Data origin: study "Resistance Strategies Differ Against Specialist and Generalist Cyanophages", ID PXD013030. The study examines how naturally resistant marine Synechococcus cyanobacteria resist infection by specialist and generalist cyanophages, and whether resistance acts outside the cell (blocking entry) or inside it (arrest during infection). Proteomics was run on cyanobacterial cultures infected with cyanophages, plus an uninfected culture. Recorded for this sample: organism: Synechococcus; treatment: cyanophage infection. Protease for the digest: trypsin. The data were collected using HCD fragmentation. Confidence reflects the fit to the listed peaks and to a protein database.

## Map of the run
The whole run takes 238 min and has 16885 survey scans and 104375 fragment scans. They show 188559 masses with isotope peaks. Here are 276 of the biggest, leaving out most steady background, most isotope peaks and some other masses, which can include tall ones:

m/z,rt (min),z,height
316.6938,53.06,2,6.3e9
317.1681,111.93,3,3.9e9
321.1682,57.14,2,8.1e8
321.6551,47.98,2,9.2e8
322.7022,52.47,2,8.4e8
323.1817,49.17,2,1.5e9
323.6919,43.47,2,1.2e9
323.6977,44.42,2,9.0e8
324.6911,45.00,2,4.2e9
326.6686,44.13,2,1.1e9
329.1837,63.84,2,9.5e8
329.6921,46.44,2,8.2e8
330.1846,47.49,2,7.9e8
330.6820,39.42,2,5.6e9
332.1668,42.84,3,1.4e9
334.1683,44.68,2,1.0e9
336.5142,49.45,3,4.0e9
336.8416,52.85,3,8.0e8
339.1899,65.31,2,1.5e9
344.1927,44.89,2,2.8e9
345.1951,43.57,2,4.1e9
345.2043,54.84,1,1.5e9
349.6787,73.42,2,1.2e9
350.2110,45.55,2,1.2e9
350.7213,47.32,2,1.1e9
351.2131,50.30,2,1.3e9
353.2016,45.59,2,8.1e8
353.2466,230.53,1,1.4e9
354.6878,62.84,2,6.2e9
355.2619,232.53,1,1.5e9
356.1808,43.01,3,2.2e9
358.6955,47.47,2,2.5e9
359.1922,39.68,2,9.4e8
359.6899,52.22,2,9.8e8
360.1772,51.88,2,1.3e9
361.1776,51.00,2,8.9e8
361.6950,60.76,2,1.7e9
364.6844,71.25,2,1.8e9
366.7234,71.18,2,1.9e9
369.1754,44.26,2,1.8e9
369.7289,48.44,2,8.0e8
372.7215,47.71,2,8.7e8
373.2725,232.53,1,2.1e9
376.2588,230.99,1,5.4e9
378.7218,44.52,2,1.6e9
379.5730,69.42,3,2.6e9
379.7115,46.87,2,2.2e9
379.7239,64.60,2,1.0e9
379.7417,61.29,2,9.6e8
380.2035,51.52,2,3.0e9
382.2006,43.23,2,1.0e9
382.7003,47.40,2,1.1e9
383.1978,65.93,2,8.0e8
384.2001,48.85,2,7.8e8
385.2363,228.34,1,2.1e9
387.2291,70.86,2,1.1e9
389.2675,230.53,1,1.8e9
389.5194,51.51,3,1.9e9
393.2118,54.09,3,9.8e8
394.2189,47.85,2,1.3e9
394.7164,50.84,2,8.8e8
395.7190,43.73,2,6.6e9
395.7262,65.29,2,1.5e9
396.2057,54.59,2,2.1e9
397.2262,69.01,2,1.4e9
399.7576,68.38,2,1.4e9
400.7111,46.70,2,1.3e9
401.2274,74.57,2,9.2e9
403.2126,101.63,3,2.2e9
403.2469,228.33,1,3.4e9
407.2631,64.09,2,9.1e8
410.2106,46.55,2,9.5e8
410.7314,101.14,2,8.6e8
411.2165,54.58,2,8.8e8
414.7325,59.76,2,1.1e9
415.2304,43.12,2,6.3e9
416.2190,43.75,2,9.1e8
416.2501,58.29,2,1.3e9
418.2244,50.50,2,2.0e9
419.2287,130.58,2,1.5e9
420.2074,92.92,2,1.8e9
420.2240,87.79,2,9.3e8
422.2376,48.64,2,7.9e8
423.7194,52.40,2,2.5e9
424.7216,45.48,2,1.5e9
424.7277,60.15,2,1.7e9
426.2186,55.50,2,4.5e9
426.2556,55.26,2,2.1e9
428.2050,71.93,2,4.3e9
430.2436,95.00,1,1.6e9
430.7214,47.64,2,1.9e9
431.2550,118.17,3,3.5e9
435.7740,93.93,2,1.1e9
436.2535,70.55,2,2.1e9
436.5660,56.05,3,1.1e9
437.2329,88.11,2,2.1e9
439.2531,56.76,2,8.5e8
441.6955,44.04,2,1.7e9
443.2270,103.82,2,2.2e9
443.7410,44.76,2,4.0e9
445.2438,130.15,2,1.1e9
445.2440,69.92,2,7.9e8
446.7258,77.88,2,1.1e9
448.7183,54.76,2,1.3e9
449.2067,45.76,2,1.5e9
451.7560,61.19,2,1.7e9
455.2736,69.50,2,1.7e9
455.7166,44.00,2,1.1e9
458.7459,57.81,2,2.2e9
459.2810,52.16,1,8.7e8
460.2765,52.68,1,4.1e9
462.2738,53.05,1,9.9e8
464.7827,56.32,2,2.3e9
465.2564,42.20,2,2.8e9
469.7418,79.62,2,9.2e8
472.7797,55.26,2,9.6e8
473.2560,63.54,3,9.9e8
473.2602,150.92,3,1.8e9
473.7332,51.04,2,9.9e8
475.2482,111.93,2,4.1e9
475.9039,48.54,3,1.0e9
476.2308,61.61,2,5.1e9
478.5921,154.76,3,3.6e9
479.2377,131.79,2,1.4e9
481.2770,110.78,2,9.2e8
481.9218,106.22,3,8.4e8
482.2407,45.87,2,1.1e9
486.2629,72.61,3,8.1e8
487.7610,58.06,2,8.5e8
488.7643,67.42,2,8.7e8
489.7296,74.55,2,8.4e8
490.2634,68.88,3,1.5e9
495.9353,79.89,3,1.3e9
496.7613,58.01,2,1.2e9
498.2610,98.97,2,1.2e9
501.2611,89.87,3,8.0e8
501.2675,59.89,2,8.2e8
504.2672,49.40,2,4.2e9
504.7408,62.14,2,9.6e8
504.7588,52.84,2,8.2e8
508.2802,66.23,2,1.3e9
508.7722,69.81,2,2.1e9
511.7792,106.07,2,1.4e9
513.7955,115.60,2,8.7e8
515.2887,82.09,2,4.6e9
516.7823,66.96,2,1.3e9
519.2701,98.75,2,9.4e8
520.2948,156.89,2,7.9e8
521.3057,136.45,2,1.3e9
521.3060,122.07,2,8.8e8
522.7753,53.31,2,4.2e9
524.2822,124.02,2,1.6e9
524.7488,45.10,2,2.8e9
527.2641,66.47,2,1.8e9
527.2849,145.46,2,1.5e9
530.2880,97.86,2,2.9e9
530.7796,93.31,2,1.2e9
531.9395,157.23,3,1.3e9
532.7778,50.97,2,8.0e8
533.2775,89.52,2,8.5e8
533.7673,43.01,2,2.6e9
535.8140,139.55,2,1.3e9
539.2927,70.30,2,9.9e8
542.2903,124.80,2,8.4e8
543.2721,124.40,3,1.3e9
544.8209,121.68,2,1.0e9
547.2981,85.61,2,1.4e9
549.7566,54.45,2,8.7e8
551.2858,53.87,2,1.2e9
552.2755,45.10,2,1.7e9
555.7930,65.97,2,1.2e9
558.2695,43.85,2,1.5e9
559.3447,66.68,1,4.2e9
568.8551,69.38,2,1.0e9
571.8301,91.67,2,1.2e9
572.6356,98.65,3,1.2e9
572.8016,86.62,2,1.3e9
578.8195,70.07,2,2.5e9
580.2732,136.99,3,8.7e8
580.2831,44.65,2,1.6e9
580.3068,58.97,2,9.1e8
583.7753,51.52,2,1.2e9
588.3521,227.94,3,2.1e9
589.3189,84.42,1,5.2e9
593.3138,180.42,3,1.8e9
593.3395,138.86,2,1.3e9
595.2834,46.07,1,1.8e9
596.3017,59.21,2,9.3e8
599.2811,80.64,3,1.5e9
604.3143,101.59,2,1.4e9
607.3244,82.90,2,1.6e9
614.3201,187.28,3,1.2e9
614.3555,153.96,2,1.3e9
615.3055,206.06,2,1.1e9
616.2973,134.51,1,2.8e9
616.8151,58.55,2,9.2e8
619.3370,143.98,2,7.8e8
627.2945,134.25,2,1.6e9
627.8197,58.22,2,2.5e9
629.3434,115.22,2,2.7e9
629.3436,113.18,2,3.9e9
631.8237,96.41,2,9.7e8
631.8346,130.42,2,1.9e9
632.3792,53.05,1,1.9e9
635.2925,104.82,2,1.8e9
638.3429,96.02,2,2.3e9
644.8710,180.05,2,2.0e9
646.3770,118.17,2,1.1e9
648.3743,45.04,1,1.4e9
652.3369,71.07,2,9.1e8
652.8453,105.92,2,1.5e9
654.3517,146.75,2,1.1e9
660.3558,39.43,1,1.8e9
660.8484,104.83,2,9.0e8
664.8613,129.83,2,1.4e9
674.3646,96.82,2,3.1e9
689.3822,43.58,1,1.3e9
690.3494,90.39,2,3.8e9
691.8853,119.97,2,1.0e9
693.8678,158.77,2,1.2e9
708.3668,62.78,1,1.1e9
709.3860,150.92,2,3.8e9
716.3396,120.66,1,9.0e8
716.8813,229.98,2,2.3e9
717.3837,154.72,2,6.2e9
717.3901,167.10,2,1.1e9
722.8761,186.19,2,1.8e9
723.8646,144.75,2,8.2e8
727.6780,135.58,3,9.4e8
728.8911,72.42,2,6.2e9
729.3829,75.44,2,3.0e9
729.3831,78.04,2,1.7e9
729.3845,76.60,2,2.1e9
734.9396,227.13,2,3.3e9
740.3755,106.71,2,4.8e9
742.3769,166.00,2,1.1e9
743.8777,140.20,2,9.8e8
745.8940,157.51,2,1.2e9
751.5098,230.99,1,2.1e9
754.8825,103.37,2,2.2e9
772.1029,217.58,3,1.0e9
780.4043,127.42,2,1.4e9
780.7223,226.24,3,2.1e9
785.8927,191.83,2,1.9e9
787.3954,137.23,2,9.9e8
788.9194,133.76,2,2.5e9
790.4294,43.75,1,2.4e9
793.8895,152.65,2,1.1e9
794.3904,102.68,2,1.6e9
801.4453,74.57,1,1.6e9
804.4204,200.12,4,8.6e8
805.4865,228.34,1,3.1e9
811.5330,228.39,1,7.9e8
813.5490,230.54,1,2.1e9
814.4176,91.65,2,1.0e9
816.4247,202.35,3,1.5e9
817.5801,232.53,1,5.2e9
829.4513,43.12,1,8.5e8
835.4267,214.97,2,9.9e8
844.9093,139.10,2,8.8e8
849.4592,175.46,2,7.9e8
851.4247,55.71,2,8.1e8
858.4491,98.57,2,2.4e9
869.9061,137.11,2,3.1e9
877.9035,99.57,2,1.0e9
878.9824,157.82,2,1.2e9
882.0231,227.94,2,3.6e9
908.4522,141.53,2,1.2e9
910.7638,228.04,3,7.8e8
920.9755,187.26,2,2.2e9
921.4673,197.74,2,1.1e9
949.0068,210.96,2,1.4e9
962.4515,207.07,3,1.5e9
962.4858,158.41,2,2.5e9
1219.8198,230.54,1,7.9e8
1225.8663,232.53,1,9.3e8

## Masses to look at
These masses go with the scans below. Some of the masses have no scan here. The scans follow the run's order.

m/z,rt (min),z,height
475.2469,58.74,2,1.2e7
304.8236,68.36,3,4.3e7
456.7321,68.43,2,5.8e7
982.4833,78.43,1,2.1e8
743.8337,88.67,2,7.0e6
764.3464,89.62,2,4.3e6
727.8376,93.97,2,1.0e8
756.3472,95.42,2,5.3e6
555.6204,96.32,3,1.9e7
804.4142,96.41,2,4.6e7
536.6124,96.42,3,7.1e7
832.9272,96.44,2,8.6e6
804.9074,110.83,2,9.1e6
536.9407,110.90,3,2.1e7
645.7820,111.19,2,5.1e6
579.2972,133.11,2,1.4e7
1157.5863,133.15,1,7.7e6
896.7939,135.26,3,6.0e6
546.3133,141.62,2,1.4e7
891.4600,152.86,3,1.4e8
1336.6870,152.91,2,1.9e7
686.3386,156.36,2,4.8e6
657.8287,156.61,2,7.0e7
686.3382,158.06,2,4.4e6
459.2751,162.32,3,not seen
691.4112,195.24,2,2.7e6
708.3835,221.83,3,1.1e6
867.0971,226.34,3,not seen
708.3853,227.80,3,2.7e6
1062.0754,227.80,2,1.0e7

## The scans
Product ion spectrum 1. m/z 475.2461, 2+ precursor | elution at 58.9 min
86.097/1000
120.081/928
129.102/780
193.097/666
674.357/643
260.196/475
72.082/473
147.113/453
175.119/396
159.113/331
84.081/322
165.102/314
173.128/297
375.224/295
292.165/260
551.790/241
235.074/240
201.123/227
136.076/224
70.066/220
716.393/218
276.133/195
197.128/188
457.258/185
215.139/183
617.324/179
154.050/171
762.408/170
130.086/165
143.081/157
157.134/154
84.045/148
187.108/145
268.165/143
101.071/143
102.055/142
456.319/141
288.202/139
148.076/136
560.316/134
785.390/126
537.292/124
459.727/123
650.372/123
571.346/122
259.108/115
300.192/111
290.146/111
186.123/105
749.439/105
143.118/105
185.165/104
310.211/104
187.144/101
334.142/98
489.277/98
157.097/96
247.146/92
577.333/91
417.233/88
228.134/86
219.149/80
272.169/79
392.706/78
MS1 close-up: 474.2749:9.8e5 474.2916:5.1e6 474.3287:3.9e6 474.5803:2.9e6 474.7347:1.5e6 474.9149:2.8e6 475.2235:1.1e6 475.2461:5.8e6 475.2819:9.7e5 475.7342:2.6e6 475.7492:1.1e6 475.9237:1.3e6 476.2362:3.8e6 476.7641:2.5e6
Fragment annotation: 175.119 -> y1 +R, 489.277 -> y4 +LNS, 560.316 -> y5 +A, 674.357 -> y6 +N, 276.133 -> b2 +FQ, 785.390 -> y7-NH3, 392.706 -> y7-H2O++, 259.108 -> b2-NH3, 84.045 -> imm Q-NH3, 86.097 -> imm L/I, 101.071 -> imm Q, 120.081 -> imm F
Top candidate: FQNALNSR (98%)

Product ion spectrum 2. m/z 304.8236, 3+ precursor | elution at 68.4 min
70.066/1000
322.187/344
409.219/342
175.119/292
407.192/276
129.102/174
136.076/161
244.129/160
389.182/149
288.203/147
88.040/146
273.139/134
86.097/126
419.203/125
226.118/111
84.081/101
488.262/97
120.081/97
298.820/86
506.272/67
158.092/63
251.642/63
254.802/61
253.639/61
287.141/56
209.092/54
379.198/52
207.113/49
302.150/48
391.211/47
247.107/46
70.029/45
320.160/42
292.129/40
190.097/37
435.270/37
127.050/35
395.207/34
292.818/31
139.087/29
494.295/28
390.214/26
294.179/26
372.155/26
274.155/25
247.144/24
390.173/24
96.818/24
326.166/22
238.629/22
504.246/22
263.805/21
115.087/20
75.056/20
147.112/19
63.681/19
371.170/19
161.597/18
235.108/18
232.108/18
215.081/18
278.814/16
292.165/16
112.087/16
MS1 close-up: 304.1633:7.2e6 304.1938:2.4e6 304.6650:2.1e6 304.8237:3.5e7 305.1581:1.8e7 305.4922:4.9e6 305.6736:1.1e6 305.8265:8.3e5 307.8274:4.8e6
Fragment annotation: 175.119 -> y1 +R, 322.187 -> y2 +F, 161.597 -> y2++, 409.219 -> y3 +S, 506.272 -> y4 +P, 253.639 -> y4++, 244.129 -> b2 +DK, 407.192 -> b3 +Y, 504.246 -> b4 +P, 158.092 -> y1-NH3, 391.211 -> y3-H2O, 488.262 -> y4-H2O, 326.166 -> y5-H2O++, 390.214 -> y6-H2O++, 226.118 -> b2-H2O, 389.182 -> b3-H2O, 88.040 -> a1, 379.198 -> a3, 298.820 -> precursor-H2O+++, 207.113 -> SF-CO internal, 235.108 -> SF internal, 292.165 -> KY internal, 70.066 -> imm P, 84.081 -> imm K-NH3, 112.087 -> imm R-NH3, 120.081 -> imm F, 136.076 -> imm Y
Top candidate: DKYPSFR (99%)

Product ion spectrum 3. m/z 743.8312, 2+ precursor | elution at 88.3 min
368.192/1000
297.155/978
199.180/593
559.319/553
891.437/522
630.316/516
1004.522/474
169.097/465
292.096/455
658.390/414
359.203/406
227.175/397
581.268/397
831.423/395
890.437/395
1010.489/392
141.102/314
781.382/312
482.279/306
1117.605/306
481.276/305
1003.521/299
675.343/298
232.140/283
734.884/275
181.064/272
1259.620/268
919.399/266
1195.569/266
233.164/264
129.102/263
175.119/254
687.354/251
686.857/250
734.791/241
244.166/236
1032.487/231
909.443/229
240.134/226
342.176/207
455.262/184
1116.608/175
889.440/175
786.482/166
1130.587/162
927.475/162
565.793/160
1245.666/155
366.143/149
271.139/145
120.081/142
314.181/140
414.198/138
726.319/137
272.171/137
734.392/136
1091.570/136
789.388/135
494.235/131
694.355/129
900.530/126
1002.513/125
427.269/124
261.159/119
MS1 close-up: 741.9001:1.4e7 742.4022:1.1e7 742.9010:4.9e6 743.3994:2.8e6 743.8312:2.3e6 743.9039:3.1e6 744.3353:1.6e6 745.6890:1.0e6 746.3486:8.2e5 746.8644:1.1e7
Fragment annotation: 175.119 -> y1 +R, 232.140 -> y2 +G, 494.235 -> y4 +FD, 581.268 -> y5 +S, 694.355 -> y6 +I, 781.382 -> y7 +S, 909.443 -> y8 +Q, 1010.489 -> y9 +T, 1195.569 -> y11 +GQ, 292.096 -> b2 +M[Dioxidation]Q, 891.437 -> y8-H2O, 120.081 -> imm F
Top candidate: M[Dioxidation]QGQTQSISFDGR (85%)

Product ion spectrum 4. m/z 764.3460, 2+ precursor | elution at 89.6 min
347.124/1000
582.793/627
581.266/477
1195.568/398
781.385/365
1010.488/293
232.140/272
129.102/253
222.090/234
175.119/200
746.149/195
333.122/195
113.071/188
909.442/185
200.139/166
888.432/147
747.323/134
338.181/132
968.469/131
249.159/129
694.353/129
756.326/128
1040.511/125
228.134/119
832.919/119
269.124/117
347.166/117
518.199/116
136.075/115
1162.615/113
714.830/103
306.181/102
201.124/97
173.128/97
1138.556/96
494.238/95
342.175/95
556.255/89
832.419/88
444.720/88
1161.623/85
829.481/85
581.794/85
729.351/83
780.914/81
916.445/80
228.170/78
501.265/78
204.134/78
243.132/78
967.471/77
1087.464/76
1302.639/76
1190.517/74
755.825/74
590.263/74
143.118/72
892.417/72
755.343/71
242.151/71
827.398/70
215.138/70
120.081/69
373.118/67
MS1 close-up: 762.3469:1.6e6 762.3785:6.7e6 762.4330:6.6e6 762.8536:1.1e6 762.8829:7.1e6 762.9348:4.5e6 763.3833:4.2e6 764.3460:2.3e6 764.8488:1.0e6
Compared with scan 3, this peptide measures about 41.03 Da heavier. Shared peaks include that scan's y2, y4, y5, y6, y7, y8, y9 and y11. Moved by the same mass: scan 3's b2 to 333.122.
Fragment annotation: 175.119 -> y1 +R, 232.140 -> y2 +G, 347.166 -> y3 +D, 494.238 -> y4 +F, 581.266 -> y5 +S, 694.353 -> y6 +I, 781.385 -> y7 +S, 909.442 -> y8 +Q, 1010.488 -> y9 +T, 1138.556 -> y10 +Q, 1195.568 -> y11 +G, 333.122 -> b2 +[Carbamidomethyl]-M[Oxidation]Q, 518.199 -> b4 +GQ, 892.417 -> y8-NH3, 269.124 -> b2-CH4SO, 373.118 -> b3-NH3, 755.343 -> precursor-H2O++, 755.825 -> precursor-NH3++, 120.081 -> imm F, 756.326 -> precursor-NH3++ isotope
Top candidate: [Carbamidomethyl]-M[Oxidation]QGQTQSISFDGR (65%)

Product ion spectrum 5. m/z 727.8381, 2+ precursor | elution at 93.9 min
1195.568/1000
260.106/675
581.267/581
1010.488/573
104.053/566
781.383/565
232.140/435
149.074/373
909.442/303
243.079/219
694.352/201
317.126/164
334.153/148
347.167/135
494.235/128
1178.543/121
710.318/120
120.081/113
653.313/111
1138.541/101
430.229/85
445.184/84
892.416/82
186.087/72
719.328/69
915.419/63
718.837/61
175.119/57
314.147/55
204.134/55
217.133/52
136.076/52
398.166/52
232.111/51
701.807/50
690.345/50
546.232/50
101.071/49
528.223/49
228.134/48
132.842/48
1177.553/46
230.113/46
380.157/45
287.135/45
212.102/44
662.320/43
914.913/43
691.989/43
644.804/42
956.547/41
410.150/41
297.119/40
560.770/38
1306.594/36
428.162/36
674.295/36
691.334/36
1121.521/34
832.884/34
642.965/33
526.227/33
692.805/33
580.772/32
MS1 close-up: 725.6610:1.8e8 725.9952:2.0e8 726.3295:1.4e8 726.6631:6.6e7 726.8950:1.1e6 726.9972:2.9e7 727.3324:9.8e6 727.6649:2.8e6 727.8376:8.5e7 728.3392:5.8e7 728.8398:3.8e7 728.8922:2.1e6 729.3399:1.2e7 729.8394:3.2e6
Against scan 3, the neutral mass is about 31.99 Da lighter. Shared peaks include that scan's y2, y4, y5, y6, y7, y8, y9 and y11. Moved by the same mass: that scan's b2 to 260.106.
Fragment annotation: 175.119 -> y1 +R, 232.140 -> y2 +G, 347.167 -> y3 +D, 494.235 -> y4 +F, 581.267 -> y5 +S, 694.352 -> y6 +I, 781.383 -> y7 +S, 909.442 -> y8 +Q, 1010.488 -> y9 +T, 1138.541 -> y10 +Q, 1195.568 -> y11 +G, 662.320 -> y12++ +Q, 260.106 -> b2 +MQ, 317.126 -> b3 +G, 445.184 -> b4 +Q, 546.232 -> b5 +T, 674.295 -> b6 +Q, 892.416 -> y8-NH3, 1121.521 -> y10-NH3, 560.770 -> y10-H2O++, 1177.553 -> y11-H2O, 1178.543 -> y11-NH3, 1306.594 -> y12-NH3, 653.313 -> y12-H2O++, 243.079 -> b2-NH3, 428.162 -> b4-NH3, 528.223 -> b5-H2O, 232.111 -> a2, 718.837 -> precursor-H2O++, 719.328 -> precursor-NH3++, 186.087 -> QG internal, 212.102 -> QT-H2O internal, 230.113 -> QT internal, 287.135 -> GQT internal, 314.147 -> QGQ internal, 430.229 -> TQSI internal, 101.071 -> imm Q, 104.053 -> imm M, 120.081 -> imm F
Top candidate: MQGQTQSISFDGR (99%)

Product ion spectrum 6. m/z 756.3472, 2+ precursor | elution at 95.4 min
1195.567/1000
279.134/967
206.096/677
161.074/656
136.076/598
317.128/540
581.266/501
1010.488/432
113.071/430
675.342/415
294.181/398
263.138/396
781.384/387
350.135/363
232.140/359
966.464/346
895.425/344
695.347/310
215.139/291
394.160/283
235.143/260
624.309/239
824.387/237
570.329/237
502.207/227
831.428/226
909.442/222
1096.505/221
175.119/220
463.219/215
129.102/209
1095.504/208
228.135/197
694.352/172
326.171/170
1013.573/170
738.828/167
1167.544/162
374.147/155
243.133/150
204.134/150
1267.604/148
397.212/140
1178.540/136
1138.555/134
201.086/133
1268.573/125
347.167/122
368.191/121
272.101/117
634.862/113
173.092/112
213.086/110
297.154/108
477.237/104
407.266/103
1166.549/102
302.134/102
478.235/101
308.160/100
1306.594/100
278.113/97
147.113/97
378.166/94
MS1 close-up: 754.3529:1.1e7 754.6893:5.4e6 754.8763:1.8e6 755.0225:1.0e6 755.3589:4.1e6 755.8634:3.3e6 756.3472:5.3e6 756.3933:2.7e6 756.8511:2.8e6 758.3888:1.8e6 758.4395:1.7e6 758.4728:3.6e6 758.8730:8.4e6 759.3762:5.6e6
Against scan 5, the neutral mass is about 57.02 Da heavier. The peaks in common include that scan's y3, y5, y6, y7, y8, y9, y10 and y11. Shifted by that mass: that scan's b2 to 317.128, b3 to 374.147, b4 to 502.207.
Fragment annotation: 175.119 -> y1 +R, 232.140 -> y2 +G, 347.167 -> y3 +D, 581.266 -> y5 +SF, 694.352 -> y6 +I, 781.384 -> y7 +S, 909.442 -> y8 +Q, 1010.488 -> y9 +T, 1138.555 -> y10 +Q, 1195.567 -> y11 +G, 317.128 -> b2 +[Carbamidomethyl]-MQ, 374.147 -> b3 +G, 502.207 -> b4 +Q, 1178.540 -> y11-NH3, 1306.594 -> y12-NH3, 161.074 -> a1, 350.135 -> SFD internal, 463.219 -> ISFD internal
Top candidate: [Carbamidomethyl]-MQGQTQSISFDGR (70%)

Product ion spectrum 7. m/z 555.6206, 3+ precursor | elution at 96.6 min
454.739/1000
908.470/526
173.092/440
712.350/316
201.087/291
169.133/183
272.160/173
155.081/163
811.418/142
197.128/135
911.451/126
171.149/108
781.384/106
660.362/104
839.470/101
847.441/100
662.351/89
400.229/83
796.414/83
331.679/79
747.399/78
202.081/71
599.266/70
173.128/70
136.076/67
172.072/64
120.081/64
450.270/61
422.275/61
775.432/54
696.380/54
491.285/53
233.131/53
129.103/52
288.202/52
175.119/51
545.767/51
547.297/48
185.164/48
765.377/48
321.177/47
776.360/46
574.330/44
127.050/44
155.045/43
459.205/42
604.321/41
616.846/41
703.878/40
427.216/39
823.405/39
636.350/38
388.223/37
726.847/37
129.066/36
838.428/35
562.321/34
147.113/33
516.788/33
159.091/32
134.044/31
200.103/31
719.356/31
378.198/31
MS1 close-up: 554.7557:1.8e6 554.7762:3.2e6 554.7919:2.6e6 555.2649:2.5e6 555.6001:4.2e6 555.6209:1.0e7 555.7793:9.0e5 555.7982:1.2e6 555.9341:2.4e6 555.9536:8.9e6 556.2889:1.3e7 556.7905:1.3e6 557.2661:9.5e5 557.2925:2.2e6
Fragment annotation: 147.113 -> y1 +K, 321.177 -> y3 +SS, 491.285 -> y5 +GI, 562.321 -> y6 +A, 516.788 -> y10++, 616.846 -> y12++ +SL, 660.362 -> y13++ +S, 703.878 -> y14++ +S, 747.399 -> y15++ +S, 172.072 -> b2 +GN, 129.103 -> y1-H2O, 155.045 -> b2-NH3
Top candidate: GNSSSSLK[Carbamidomethyl]GDLAGISSK (35%)

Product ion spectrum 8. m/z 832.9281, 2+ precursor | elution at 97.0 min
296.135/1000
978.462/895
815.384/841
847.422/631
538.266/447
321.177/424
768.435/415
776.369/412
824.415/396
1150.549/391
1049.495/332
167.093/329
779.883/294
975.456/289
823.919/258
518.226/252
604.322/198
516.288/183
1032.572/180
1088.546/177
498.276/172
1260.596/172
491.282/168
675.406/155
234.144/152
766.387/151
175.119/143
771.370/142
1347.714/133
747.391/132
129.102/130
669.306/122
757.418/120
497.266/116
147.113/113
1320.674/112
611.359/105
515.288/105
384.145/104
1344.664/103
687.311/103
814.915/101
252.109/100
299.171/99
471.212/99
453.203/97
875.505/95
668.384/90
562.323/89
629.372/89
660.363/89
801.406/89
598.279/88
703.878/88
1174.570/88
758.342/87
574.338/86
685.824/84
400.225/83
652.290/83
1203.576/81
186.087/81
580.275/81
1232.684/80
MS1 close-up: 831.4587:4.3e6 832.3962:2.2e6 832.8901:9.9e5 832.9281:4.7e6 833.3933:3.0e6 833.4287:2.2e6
Fragment annotation: 147.113 -> y1 +K, 234.144 -> y2 +S, 321.177 -> y3 +S, 491.282 -> y5 +GI, 562.323 -> y6 +A, 675.406 -> y7 +L, 1032.572 -> y10 +K[Carbamidomethyl]GD, 1232.684 -> y12 +SL, 660.363 -> y13++ +S, 703.878 -> y14++ +S, 747.391 -> y15++ +S, 1174.570 -> b12, 1344.664 -> b14 +GI, 129.102 -> y1-H2O, 823.919 -> precursor-H2O++, 824.415 -> precursor-NH3++
Top candidate: GNSSSSLK[Carbamidomethyl]GDLAGISSK (50%); alternatively GNSSSSLKGD[Carbamidomethyl]LAGISSK (20%)
These differ only in where the modification sits.

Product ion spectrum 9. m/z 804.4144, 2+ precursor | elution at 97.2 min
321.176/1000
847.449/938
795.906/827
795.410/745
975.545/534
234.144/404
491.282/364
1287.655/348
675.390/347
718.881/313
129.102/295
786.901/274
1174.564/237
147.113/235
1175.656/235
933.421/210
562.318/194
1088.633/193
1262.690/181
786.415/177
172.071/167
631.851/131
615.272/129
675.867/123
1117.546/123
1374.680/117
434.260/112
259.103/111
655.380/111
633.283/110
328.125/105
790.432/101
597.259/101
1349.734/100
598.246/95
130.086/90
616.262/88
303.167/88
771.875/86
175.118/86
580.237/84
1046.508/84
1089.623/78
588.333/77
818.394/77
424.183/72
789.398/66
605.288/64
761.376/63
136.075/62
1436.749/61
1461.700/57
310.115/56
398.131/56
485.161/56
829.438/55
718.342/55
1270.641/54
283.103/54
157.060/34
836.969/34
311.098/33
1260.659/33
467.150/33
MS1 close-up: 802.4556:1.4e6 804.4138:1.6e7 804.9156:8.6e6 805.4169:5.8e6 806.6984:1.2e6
Fragment annotation: 147.113 -> y1 +K, 234.144 -> y2 +S, 321.176 -> y3 +S, 434.260 -> y4 +I, 491.282 -> y5 +G, 562.318 -> y6 +A, 790.432 -> y8 +DL, 847.449 -> y9 +G, 975.545 -> y10 +K, 1088.633 -> y11 +L, 1175.656 -> y12 +S, 588.333 -> y12++, 1262.690 -> y13 +S, 631.851 -> y13++, 1349.734 -> y14 +S, 1436.749 -> y15 +S, 718.881 -> y15++, 172.071 -> b2 +GN, 259.103 -> b3 +S, 633.283 -> b7, 761.376 -> b8 +K, 818.394 -> b9 +G, 933.421 -> b10 +D, 1046.508 -> b11 +L, 1117.546 -> b12 +A, 1174.564 -> b13 +G, 1287.655 -> b14 +I, 1374.680 -> b15 +S, 129.102 -> y1-H2O, 130.086 -> y1-NH3, 303.167 -> y3-H2O, 829.438 -> y9-H2O, 328.125 -> b4-H2O, 615.272 -> b7-H2O, 616.262 -> b7-NH3, 605.288 -> a7, 795.410 -> precursor-H2O++, 795.906 -> precursor-NH3++
Top candidate: GNSSSSLKGDLAGISSK (99%)

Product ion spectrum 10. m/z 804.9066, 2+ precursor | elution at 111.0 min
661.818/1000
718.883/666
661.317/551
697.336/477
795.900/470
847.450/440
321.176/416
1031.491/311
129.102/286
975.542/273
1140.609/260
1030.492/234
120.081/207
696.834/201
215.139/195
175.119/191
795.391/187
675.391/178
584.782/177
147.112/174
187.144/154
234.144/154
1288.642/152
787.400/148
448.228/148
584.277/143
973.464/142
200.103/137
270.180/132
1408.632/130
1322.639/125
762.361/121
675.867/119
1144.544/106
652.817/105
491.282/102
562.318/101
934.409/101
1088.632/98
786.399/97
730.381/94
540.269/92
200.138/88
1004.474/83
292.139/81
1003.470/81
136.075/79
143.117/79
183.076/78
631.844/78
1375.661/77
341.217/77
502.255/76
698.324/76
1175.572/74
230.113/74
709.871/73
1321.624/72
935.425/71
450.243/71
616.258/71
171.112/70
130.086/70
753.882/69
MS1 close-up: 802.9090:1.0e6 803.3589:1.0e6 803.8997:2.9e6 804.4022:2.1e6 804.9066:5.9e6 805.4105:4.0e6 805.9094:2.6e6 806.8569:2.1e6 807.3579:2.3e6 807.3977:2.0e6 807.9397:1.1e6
Compared with scan 9, the neutral mass is about 0.98 Da heavier. The peaks in common include that scan's y3, y5, y6, y9, y10, y11, y13++ and y15++. Moved by the same mass: that scan's b8 to 762.361, b10 to 934.409, b14 to 1288.642, b15 to 1375.661.
Fragment annotation: 147.112 -> y1 +K, 234.144 -> y2 +S, 321.176 -> y3 +S, 491.282 -> y5 +GI, 562.318 -> y6 +A, 847.450 -> y9 +GDL, 975.542 -> y10 +K, 1088.632 -> y11 +L, 631.844 -> y13++ +SS, 718.883 -> y15++ +SS, 762.361 -> b8, 934.409 -> b10 +GD, 1288.642 -> b14, 1375.661 -> b15 +S, 129.102 -> y1-H2O, 130.086 -> y1-NH3, 709.871 -> y15-H2O++, 616.258 -> b7-H2O, 795.900 -> precursor-H2O++
Top candidate: GN[Deamidated]SSSSLKGDLAGISSK (98%)

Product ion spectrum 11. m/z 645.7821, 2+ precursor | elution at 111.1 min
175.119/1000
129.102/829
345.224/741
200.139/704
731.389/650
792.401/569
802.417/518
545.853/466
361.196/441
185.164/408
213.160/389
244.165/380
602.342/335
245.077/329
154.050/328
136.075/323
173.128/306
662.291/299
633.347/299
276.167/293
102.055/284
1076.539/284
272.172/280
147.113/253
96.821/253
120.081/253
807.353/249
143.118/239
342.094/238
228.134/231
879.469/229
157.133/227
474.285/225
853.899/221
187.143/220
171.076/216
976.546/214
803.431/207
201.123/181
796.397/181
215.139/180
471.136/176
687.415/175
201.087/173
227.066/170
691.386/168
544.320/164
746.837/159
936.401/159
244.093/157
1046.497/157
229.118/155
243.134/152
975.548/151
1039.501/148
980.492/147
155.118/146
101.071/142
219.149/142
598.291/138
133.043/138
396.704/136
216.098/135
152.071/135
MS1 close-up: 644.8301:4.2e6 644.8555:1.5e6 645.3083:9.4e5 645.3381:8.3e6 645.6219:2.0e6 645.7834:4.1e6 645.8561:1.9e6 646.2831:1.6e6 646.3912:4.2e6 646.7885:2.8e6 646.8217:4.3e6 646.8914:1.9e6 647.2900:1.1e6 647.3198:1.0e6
Fragment annotation: 175.119 -> y1 +R, 361.196 -> y2 +W, 474.285 -> y3 +I, 602.342 -> y4 +Q, 731.389 -> y5 +E, 802.417 -> y6 +A, 1046.497 -> y8 +DE, 245.077 -> b2 +ED, 227.066 -> b2-H2O, 342.094 -> b3-H2O, 471.136 -> b4-H2O, 102.055 -> a1, 101.071 -> imm Q
Top candidate: EDDEAEQIWR (99%)

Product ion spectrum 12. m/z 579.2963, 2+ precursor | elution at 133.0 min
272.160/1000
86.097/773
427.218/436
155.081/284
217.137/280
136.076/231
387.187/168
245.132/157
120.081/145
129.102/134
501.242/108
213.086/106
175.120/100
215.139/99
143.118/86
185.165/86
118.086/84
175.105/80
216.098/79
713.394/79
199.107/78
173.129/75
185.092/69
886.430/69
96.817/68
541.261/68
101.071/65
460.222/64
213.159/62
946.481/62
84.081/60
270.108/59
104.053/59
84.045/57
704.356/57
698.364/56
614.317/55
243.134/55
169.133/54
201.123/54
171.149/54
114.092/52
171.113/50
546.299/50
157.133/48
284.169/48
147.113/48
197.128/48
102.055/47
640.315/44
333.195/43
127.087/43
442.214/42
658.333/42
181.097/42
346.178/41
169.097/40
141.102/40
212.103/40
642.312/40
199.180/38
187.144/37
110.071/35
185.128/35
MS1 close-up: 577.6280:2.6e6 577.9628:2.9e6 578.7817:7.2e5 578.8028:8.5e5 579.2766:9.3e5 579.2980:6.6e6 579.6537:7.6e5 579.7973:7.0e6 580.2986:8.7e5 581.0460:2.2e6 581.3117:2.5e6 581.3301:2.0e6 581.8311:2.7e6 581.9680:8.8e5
Fragment annotation: 118.086 -> y1 +V, 175.105 -> y2 +G, 272.160 -> y3 +P, 387.187 -> y4 +D, 698.364 -> y7 +PTL, 245.132 -> b2 +MI, 346.178 -> b3 +T, 460.222 -> b4 +N, 886.430 -> b8, 442.214 -> b4-H2O, 640.315 -> b6-H2O, 217.137 -> a2, 127.087 -> PG-CO internal, 155.081 -> PG internal, 171.113 -> PT-CO internal, 181.097 -> PT-H2O internal, 185.092 -> DP-CO internal, 187.144 -> IT-CO internal, 197.128 -> IT-H2O internal, 199.107 -> PT internal, 212.103 -> NP internal, 213.086 -> DP internal, 215.139 -> IT internal, 216.098 -> TN internal, 270.108 -> DPG internal, 427.218 -> PTLD internal, 86.097 -> imm L/I, 104.053 -> imm M
Top candidate: MITNPTLDPGV (99%)

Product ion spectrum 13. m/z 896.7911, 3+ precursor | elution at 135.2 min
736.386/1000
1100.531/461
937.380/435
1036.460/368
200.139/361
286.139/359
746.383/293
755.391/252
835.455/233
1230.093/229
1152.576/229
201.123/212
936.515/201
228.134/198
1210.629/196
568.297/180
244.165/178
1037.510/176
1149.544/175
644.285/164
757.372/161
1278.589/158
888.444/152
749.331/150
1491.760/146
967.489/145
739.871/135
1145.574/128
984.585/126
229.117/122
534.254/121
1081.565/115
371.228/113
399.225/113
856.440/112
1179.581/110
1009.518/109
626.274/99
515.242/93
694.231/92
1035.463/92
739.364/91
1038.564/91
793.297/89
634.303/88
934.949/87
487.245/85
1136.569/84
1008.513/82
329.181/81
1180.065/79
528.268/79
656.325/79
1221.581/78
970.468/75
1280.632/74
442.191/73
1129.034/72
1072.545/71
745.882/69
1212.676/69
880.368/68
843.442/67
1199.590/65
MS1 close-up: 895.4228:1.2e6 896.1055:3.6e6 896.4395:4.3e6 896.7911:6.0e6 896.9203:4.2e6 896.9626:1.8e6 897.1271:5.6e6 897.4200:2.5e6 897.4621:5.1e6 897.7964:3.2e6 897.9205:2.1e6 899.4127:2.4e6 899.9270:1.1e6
Fragment annotation: 736.386 -> y6, 835.455 -> y7 +V, 1152.576 -> y10 +DTT, 1280.632 -> y11 +Q, 739.871 -> y13++ +PT, 967.489 -> y17++, 1145.574 -> y20++ +EQV, 229.117 -> b2 +DL, 286.139 -> b3 +G, 399.225 -> b4 +I, 528.268 -> b5 +E, 656.325 -> b6 +Q, 755.391 -> b7 +V, 1210.629 -> b11, 371.228 -> y3-H2O, 1008.513 -> y18-NH3++, 1072.545 -> y19-NH3++, 1136.569 -> y20-H2O++, 201.123 -> a2, 442.191 -> PTQD internal, 644.285 -> PTQDTT internal
Top candidate: DLGIEQVKPETPTQDTTVP[Oxidation]AYLEK (35%)

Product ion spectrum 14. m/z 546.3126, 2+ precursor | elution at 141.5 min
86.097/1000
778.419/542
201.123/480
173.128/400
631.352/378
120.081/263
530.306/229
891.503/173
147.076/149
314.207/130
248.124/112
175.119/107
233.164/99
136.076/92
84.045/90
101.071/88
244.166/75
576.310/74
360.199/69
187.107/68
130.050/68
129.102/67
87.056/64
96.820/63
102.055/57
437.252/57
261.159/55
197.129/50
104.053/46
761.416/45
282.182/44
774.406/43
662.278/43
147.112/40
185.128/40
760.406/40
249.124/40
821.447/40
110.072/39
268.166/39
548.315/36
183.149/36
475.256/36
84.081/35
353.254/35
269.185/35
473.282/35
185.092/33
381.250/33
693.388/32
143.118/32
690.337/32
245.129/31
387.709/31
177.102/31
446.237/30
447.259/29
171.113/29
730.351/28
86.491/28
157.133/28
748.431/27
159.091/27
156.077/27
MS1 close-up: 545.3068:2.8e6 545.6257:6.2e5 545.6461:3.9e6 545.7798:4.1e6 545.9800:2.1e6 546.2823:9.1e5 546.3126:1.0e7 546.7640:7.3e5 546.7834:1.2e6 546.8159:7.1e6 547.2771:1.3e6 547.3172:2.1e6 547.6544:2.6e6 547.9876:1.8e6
Fragment annotation: 175.119 -> y1 +R, 360.199 -> y3 +AN, 473.282 -> y4 +I, 530.306 -> y5 +G, 631.352 -> y6 +T, 778.419 -> y7 +F, 891.503 -> y8 +I, 201.123 -> b2 +SL, 314.207 -> b3 +I, 760.406 -> y7-H2O, 437.252 -> y8-H2O++, 173.128 -> a2, 143.118 -> GI-CO internal, 157.133 -> IA-CO internal, 171.113 -> GI internal, 185.128 -> IA internal, 233.164 -> IF-CO internal, 249.124 -> FT internal, 261.159 -> IF internal, 86.097 -> imm L/I, 87.056 -> imm N, 120.081 -> imm F
Top candidate: SLIFTGIANR (99%)

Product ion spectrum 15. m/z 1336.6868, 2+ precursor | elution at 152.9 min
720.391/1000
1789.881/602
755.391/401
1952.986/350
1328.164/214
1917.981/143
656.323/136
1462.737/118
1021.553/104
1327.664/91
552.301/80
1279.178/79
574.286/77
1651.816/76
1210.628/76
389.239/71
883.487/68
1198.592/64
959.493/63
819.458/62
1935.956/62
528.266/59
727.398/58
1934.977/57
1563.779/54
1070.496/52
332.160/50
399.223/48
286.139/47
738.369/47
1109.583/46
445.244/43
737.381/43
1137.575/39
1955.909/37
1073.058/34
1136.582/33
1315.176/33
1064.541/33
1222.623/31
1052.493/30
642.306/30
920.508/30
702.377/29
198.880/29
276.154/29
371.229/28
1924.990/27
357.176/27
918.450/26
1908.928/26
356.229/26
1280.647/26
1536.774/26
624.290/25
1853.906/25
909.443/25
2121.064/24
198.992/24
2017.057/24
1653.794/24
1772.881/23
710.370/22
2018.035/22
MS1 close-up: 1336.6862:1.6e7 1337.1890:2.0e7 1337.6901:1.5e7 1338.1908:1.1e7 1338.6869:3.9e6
Fragment annotation: 276.154 -> y2 +EK, 389.239 -> y3 +L, 552.301 -> y4 +Y, 720.391 -> y6 +PA, 819.458 -> y7 +V, 920.508 -> y8 +T, 1021.553 -> y9 +T, 1136.582 -> y10 +D, 1462.737 -> y13 +PTQ, 1563.779 -> y14 +T, 1789.881 -> y16 +PE, 1917.981 -> y17 +K, 959.493 -> y17++, 2017.057 -> y18 +V, 1073.058 -> y19++ +Q, 1137.575 -> y20++ +E, 1222.623 -> y22++ +GI, 1279.178 -> y23++ +L, 286.139 -> b3 +DLG, 399.223 -> b4 +I, 528.266 -> b5 +E, 656.323 -> b6 +Q, 755.391 -> b7 +V, 883.487 -> b8 +K, 1109.583 -> b10 +PE, 1210.628 -> b11 +T, 1536.774 -> b14 +PTQ, 1651.816 -> b15 +D, 1853.906 -> b17 +TT, 1952.986 -> b18 +V, 2121.064 -> b20 +PA, 371.229 -> y3-H2O, 702.377 -> y6-H2O, 1064.541 -> y19-NH3++, 737.381 -> b7-H2O, 738.369 -> b7-NH3, 918.450 -> b17-H2O++, 1934.977 -> b18-H2O, 1935.956 -> b18-NH3, 727.398 -> a7, 1924.990 -> a18, 1328.164 -> precursor-NH3++, 332.160 -> PAY internal, 356.229 -> QVK internal, 357.176 -> EQV internal, 445.244 -> PAYL internal, 574.286 -> PAYLE internal
Top candidate: DLGIEQVKPETPTQDTTVPAYLEK (99%)

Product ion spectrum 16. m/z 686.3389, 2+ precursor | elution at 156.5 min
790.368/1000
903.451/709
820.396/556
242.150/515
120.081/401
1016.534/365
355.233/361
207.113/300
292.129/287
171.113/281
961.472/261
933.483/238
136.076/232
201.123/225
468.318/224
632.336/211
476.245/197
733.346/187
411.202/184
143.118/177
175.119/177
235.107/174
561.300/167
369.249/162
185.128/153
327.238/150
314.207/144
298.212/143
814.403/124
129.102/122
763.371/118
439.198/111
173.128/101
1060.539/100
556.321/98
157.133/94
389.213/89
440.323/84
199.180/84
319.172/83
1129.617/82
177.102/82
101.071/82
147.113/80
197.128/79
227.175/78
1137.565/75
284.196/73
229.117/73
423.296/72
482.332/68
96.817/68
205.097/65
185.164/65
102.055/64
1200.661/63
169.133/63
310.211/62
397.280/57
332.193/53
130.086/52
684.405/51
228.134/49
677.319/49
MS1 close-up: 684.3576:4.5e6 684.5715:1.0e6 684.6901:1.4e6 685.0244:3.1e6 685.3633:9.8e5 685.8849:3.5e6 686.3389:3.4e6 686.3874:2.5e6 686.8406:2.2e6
Fragment annotation: nothing assigned
Top candidate: no reliable match

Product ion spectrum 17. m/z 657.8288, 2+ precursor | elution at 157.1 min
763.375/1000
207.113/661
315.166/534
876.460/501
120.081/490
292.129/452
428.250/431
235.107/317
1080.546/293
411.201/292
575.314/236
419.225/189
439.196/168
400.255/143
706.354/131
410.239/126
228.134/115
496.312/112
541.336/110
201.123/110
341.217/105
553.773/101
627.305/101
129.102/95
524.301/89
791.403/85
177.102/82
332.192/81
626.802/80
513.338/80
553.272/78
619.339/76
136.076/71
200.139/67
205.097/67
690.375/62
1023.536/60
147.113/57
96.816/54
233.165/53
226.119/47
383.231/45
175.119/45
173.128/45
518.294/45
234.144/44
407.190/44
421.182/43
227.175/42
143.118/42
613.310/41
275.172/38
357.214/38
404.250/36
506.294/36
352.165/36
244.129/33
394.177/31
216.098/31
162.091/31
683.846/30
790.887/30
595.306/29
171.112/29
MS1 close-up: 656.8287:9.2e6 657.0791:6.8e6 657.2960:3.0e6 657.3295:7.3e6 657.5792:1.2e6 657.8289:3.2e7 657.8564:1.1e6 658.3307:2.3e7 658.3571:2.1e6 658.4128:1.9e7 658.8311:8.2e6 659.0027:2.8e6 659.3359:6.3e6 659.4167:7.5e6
Fragment annotation: 147.113 -> y1 +K, 275.172 -> y3 +GA, 332.192 -> y4 +G, 419.225 -> y5 +S, 518.294 -> y6 +V, 575.314 -> y7 +G, 706.354 -> y8 +M, 763.375 -> y9 +G, 876.460 -> y10 +I, 1023.536 -> y11 +F, 1080.546 -> y12 +G, 235.107 -> b2 +SF, 292.129 -> b3 +G, 439.196 -> b4 +F, 129.102 -> y1-H2O, 200.139 -> y2-H2O, 201.123 -> y2-NH3, 315.166 -> y4-NH3, 421.182 -> b4-H2O, 207.113 -> a2, 411.201 -> a4, 143.118 -> IG-CO internal, 171.112 -> IG internal, 177.102 -> FG-CO internal, 205.097 -> FG internal, 226.119 -> GVS-H2O internal, 244.129 -> GVS internal, 352.165 -> FGF internal, 120.081 -> imm F
Top candidate: SFGFIGMGVSGGAK (99%)

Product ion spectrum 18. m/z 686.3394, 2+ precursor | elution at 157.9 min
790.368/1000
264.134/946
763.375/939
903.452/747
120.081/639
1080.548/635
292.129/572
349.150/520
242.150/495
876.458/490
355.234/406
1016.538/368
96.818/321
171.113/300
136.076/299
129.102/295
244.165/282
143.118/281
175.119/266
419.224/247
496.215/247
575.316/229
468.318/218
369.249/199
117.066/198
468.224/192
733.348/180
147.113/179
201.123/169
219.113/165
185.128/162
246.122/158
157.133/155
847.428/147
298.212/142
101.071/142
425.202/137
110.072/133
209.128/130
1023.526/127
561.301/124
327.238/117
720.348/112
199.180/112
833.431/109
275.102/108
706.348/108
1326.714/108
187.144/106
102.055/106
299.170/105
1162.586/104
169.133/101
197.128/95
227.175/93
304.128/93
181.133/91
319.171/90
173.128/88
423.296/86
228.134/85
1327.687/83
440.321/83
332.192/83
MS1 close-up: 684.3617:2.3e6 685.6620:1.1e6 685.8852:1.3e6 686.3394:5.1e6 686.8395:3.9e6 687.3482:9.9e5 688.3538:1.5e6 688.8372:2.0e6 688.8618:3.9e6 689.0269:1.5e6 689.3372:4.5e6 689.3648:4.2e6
Relative to scan 17, the neutral mass is about 57.02 Da heavier. The peaks in common include that scan's y4, y5, y7, y8, y9, y10, y11 and y12. Moved by the same mass: that scan's b2 to 292.129, b3 to 349.150, b4 to 496.215.
Fragment annotation: 147.113 -> y1 +K, 332.192 -> y4 +GGA, 419.224 -> y5 +S, 575.316 -> y7 +GV, 706.348 -> y8 +M, 763.375 -> y9 +G, 876.458 -> y10 +I, 1023.526 -> y11 +F, 1080.548 -> y12 +G, 292.129 -> b2 +[Carbamidomethyl]-SF, 349.150 -> b3 +G, 496.215 -> b4 +F, 129.102 -> y1-H2O, 201.123 -> y2-NH3, 117.066 -> a1, 264.134 -> a2, 468.224 -> a4, 120.081 -> imm F
Top candidate: [Carbamidomethyl]-SFGFIGMGVSGGAK (55%)

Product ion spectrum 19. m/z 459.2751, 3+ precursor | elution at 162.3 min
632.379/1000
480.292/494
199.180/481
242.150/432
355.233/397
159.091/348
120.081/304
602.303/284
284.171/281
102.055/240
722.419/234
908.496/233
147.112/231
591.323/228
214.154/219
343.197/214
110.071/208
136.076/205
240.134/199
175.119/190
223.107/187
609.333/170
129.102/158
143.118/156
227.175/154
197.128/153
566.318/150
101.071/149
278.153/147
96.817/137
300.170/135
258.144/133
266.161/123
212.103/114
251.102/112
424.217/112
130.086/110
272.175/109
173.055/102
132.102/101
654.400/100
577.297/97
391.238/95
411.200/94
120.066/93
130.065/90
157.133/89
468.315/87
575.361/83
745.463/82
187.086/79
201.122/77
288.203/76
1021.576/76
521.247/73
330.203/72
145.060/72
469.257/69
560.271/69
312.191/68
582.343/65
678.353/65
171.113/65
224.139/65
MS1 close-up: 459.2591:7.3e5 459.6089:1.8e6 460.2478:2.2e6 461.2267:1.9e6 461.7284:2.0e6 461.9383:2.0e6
Fragment annotation: 147.112 -> y1 +K, 284.171 -> y2 +H, 480.292 -> y4 +PV, 609.333 -> y5 +E, 722.419 -> y6 +I, 908.496 -> y7 +W, 1021.576 -> y8 +I, 227.175 -> b2 +LL, 355.233 -> b3 +Q, 468.315 -> b4 +I, 654.400 -> b5 +W, 129.102 -> y1-H2O, 130.086 -> y1-NH3, 266.161 -> y2-H2O, 591.323 -> y5-H2O, 566.318 -> y9-H2O++, 199.180 -> a2, 101.071 -> imm Q, 102.055 -> imm E, 110.071 -> imm H, 159.091 -> imm W
Top candidate: LLQIWIEPVHK (99%)

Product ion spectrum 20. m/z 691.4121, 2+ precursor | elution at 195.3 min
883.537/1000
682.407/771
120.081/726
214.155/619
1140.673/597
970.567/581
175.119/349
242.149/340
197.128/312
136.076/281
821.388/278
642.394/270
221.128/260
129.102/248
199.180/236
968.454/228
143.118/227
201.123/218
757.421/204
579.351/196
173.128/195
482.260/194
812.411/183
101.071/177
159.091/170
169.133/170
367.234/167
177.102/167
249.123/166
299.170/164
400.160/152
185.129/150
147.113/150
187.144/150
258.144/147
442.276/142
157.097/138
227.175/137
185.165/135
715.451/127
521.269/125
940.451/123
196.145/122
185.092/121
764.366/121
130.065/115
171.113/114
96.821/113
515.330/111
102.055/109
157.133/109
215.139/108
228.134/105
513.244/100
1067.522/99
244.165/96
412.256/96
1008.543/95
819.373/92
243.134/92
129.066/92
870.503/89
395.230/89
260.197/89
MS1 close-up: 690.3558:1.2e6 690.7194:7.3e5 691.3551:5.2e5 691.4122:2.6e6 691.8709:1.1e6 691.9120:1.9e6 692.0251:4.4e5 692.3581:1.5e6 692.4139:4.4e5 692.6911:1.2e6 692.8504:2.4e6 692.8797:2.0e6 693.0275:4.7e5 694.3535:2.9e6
Fragment annotation: 175.119 -> y1 +R, 515.330 -> y5, 715.451 -> y7 +SI, 883.537 -> y9 +PA, 442.276 -> y9++, 970.567 -> y10 +S, 1140.673 -> y12 +GL, 242.149 -> b2 +QI, 299.170 -> b3 +G, 412.256 -> b4 +L, 395.230 -> b4-NH3, 482.260 -> b5-NH3, 101.071 -> a1, 214.155 -> a2, 682.407 -> precursor-H2O++, 228.134 -> VAG internal, 258.144 -> GLS internal
Top candidate: QIGLSPASIVAGLR (99%)
Probable co-eluting peptide: LIDQDQVPVVFGGWTSASR (3+, m/z 692.36): 227.175 -> b2, 521.269 -> y5, 764.366 -> y7, 812.411 -> b7, 821.388 -> y8, 968.454 -> y9, 1008.543 -> b9, 1067.522 -> y10

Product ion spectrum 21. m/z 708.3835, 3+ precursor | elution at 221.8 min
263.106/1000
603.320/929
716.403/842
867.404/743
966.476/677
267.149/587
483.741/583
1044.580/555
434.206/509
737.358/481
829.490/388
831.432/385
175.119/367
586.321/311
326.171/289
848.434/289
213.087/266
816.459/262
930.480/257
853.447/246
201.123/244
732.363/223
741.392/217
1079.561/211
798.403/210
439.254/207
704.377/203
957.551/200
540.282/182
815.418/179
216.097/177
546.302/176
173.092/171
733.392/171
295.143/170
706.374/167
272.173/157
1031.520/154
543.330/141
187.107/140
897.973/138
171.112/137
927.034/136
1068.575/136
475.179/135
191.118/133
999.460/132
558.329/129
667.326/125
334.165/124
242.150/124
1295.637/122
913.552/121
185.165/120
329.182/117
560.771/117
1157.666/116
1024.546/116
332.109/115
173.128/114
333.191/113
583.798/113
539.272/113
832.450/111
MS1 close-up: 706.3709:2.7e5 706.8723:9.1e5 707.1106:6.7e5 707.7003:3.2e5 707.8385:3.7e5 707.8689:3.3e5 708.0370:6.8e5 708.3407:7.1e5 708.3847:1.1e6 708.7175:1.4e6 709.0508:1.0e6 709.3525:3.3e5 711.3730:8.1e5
Fragment annotation: 175.119 -> y1 +R, 546.302 -> y5, 603.320 -> y6 +G, 716.403 -> y7 +I, 829.490 -> y8 +L, 957.551 -> y9 +Q, 1044.580 -> y10 +S, 1157.666 -> y11 +I, 667.326 -> b6, 334.165 -> b6++, 867.404 -> b8 +AE, 434.206 -> b8++, 966.476 -> b9 +V, 483.741 -> b9++, 1079.561 -> b10 +I, 540.282 -> b10++, 583.798 -> b11++ +S, 704.377 -> b13++ +QL, 171.112 -> IG internal, 173.128 -> IS-CO internal, 201.123 -> IS internal, 216.097 -> SQ internal, 242.150 -> QL internal, 329.182 -> ISQ internal
Top candidate: [Carbamidomethyl]-GRNPNAAEVISQLIGNSGLR (35%)

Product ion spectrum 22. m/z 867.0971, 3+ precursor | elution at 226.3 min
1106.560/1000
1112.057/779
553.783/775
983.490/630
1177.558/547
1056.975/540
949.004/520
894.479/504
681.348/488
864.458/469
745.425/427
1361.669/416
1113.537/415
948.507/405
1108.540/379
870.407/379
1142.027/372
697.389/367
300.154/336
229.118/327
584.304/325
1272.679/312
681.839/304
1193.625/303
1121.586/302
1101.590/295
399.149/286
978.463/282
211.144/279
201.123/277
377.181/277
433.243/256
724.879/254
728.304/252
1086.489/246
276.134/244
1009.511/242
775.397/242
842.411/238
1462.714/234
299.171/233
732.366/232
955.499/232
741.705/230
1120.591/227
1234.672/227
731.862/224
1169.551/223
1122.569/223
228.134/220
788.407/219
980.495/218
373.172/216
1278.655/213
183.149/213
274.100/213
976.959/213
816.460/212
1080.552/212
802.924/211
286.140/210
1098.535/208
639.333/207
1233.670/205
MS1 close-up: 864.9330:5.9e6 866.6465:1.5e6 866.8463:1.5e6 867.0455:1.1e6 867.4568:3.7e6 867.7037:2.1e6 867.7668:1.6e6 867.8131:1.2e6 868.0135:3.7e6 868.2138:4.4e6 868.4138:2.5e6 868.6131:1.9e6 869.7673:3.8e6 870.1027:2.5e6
Fragment annotation: 1098.535 -> y9, 842.411 -> y15++, 955.499 -> y17++ +IL, 1112.057 -> y20++ +PSE, 276.134 -> b3 +GAF, 377.181 -> b4 +T
Top candidate: GAFTPSEILDLASQAGLHDC[Carbamidomethyl]VLER (90%)

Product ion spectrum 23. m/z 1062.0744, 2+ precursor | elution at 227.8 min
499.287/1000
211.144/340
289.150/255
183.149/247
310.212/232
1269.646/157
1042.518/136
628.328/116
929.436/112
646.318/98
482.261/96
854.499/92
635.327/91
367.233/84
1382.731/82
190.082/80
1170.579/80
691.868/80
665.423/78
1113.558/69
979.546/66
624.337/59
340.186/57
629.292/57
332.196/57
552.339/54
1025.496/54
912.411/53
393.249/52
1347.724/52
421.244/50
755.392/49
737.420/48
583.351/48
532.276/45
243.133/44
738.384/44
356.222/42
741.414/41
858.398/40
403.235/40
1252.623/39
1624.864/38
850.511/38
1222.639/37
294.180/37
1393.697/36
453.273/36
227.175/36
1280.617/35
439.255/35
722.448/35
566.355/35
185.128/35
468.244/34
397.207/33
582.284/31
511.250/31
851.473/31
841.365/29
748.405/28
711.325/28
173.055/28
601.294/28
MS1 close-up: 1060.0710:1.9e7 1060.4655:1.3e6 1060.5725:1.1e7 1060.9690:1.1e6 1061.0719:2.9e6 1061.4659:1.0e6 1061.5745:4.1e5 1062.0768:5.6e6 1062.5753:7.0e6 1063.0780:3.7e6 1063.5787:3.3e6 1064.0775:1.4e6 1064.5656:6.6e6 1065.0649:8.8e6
Fragment annotation: 190.082 -> y2 +GN, 289.150 -> y3 +V, 499.287 -> y5 +PI, 628.328 -> y6 +E, 741.414 -> y7 +L, 854.499 -> y8 +I, 185.128 -> b2 +AL, 332.196 -> b3 +F, 403.235 -> b4 +A, 532.276 -> b5 +E, 646.318 -> b6 +N, 858.398 -> b8 +PD, 929.436 -> b9 +A, 1042.518 -> b10 +I, 1113.558 -> b11 +A, 1170.579 -> b12 +G, 1269.646 -> b13 +V, 1382.731 -> b14 +I, 1624.864 -> b16 +LE, 173.055 -> y2-NH3, 482.261 -> y5-NH3, 629.292 -> b6-NH3, 841.365 -> b8-NH3, 912.411 -> b9-NH3, 1025.496 -> b10-NH3, 1252.623 -> b13-NH3, 183.149 -> PI-CO internal, 211.144 -> PI internal, 227.175 -> IL internal, 243.133 -> LE internal, 310.212 -> PIV internal, 340.186 -> LEP internal, 367.233 -> PIVG internal, 397.207 -> PDAI internal, 439.255 -> EPIV internal, 453.273 -> ILEP internal, 468.244 -> PDAIA internal
Top candidate: ALFAENPDAIAGVILEPIVGN (99%)

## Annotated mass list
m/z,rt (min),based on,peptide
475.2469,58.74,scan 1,FQNALNSR
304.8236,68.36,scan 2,DKYPSFR
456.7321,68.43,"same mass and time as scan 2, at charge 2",DKYPSFR
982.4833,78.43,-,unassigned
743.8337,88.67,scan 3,M[Dioxidation]QGQTQSISFDGR
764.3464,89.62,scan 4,[Carbamidomethyl]-M[Oxidation]QGQTQSISFDGR (uncertain)
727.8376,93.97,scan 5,MQGQTQSISFDGR
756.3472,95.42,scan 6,[Carbamidomethyl]-MQGQTQSISFDGR (uncertain)
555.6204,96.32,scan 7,GNSSSSLK[Carbamidomethyl]GDLAGISSK (only a guess)
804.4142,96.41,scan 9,GNSSSSLKGDLAGISSK
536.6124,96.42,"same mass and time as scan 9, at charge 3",GNSSSSLKGDLAGISSK
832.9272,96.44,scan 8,GNSSSSLK[Carbamidomethyl]GDLAGISSK (uncertain)
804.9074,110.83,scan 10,GN[Deamidated]SSSSLKGDLAGISSK
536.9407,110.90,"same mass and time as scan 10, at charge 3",GN[Deamidated]SSSSLKGDLAGISSK
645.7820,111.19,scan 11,EDDEAEQIWR
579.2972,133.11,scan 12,MITNPTLDPGV
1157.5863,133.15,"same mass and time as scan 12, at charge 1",MITNPTLDPGV
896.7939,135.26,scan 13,DLGIEQVKPETPTQDTTVP[Oxidation]AYLEK (only a guess)
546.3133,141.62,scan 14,SLIFTGIANR
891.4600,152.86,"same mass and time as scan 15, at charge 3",DLGIEQVKPETPTQDTTVPAYLEK
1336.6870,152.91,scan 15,DLGIEQVKPETPTQDTTVPAYLEK
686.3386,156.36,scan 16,unassigned
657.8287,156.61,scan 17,SFGFIGMGVSGGAK
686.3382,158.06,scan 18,[Carbamidomethyl]-SFGFIGMGVSGGAK (uncertain)
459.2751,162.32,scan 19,LLQIWIEPVHK
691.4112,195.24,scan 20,QIGLSPASIVAGLR
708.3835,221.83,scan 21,[Carbamidomethyl]-GRNPNAAEVISQLIGNSGLR (only a guess)
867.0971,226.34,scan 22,GAFTPSEILDLASQAGLHDC[Carbamidomethyl]VLER
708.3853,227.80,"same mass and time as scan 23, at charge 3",ALFAENPDAIAGVILEPIVGN
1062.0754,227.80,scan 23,ALFAENPDAIAGVILEPIVGN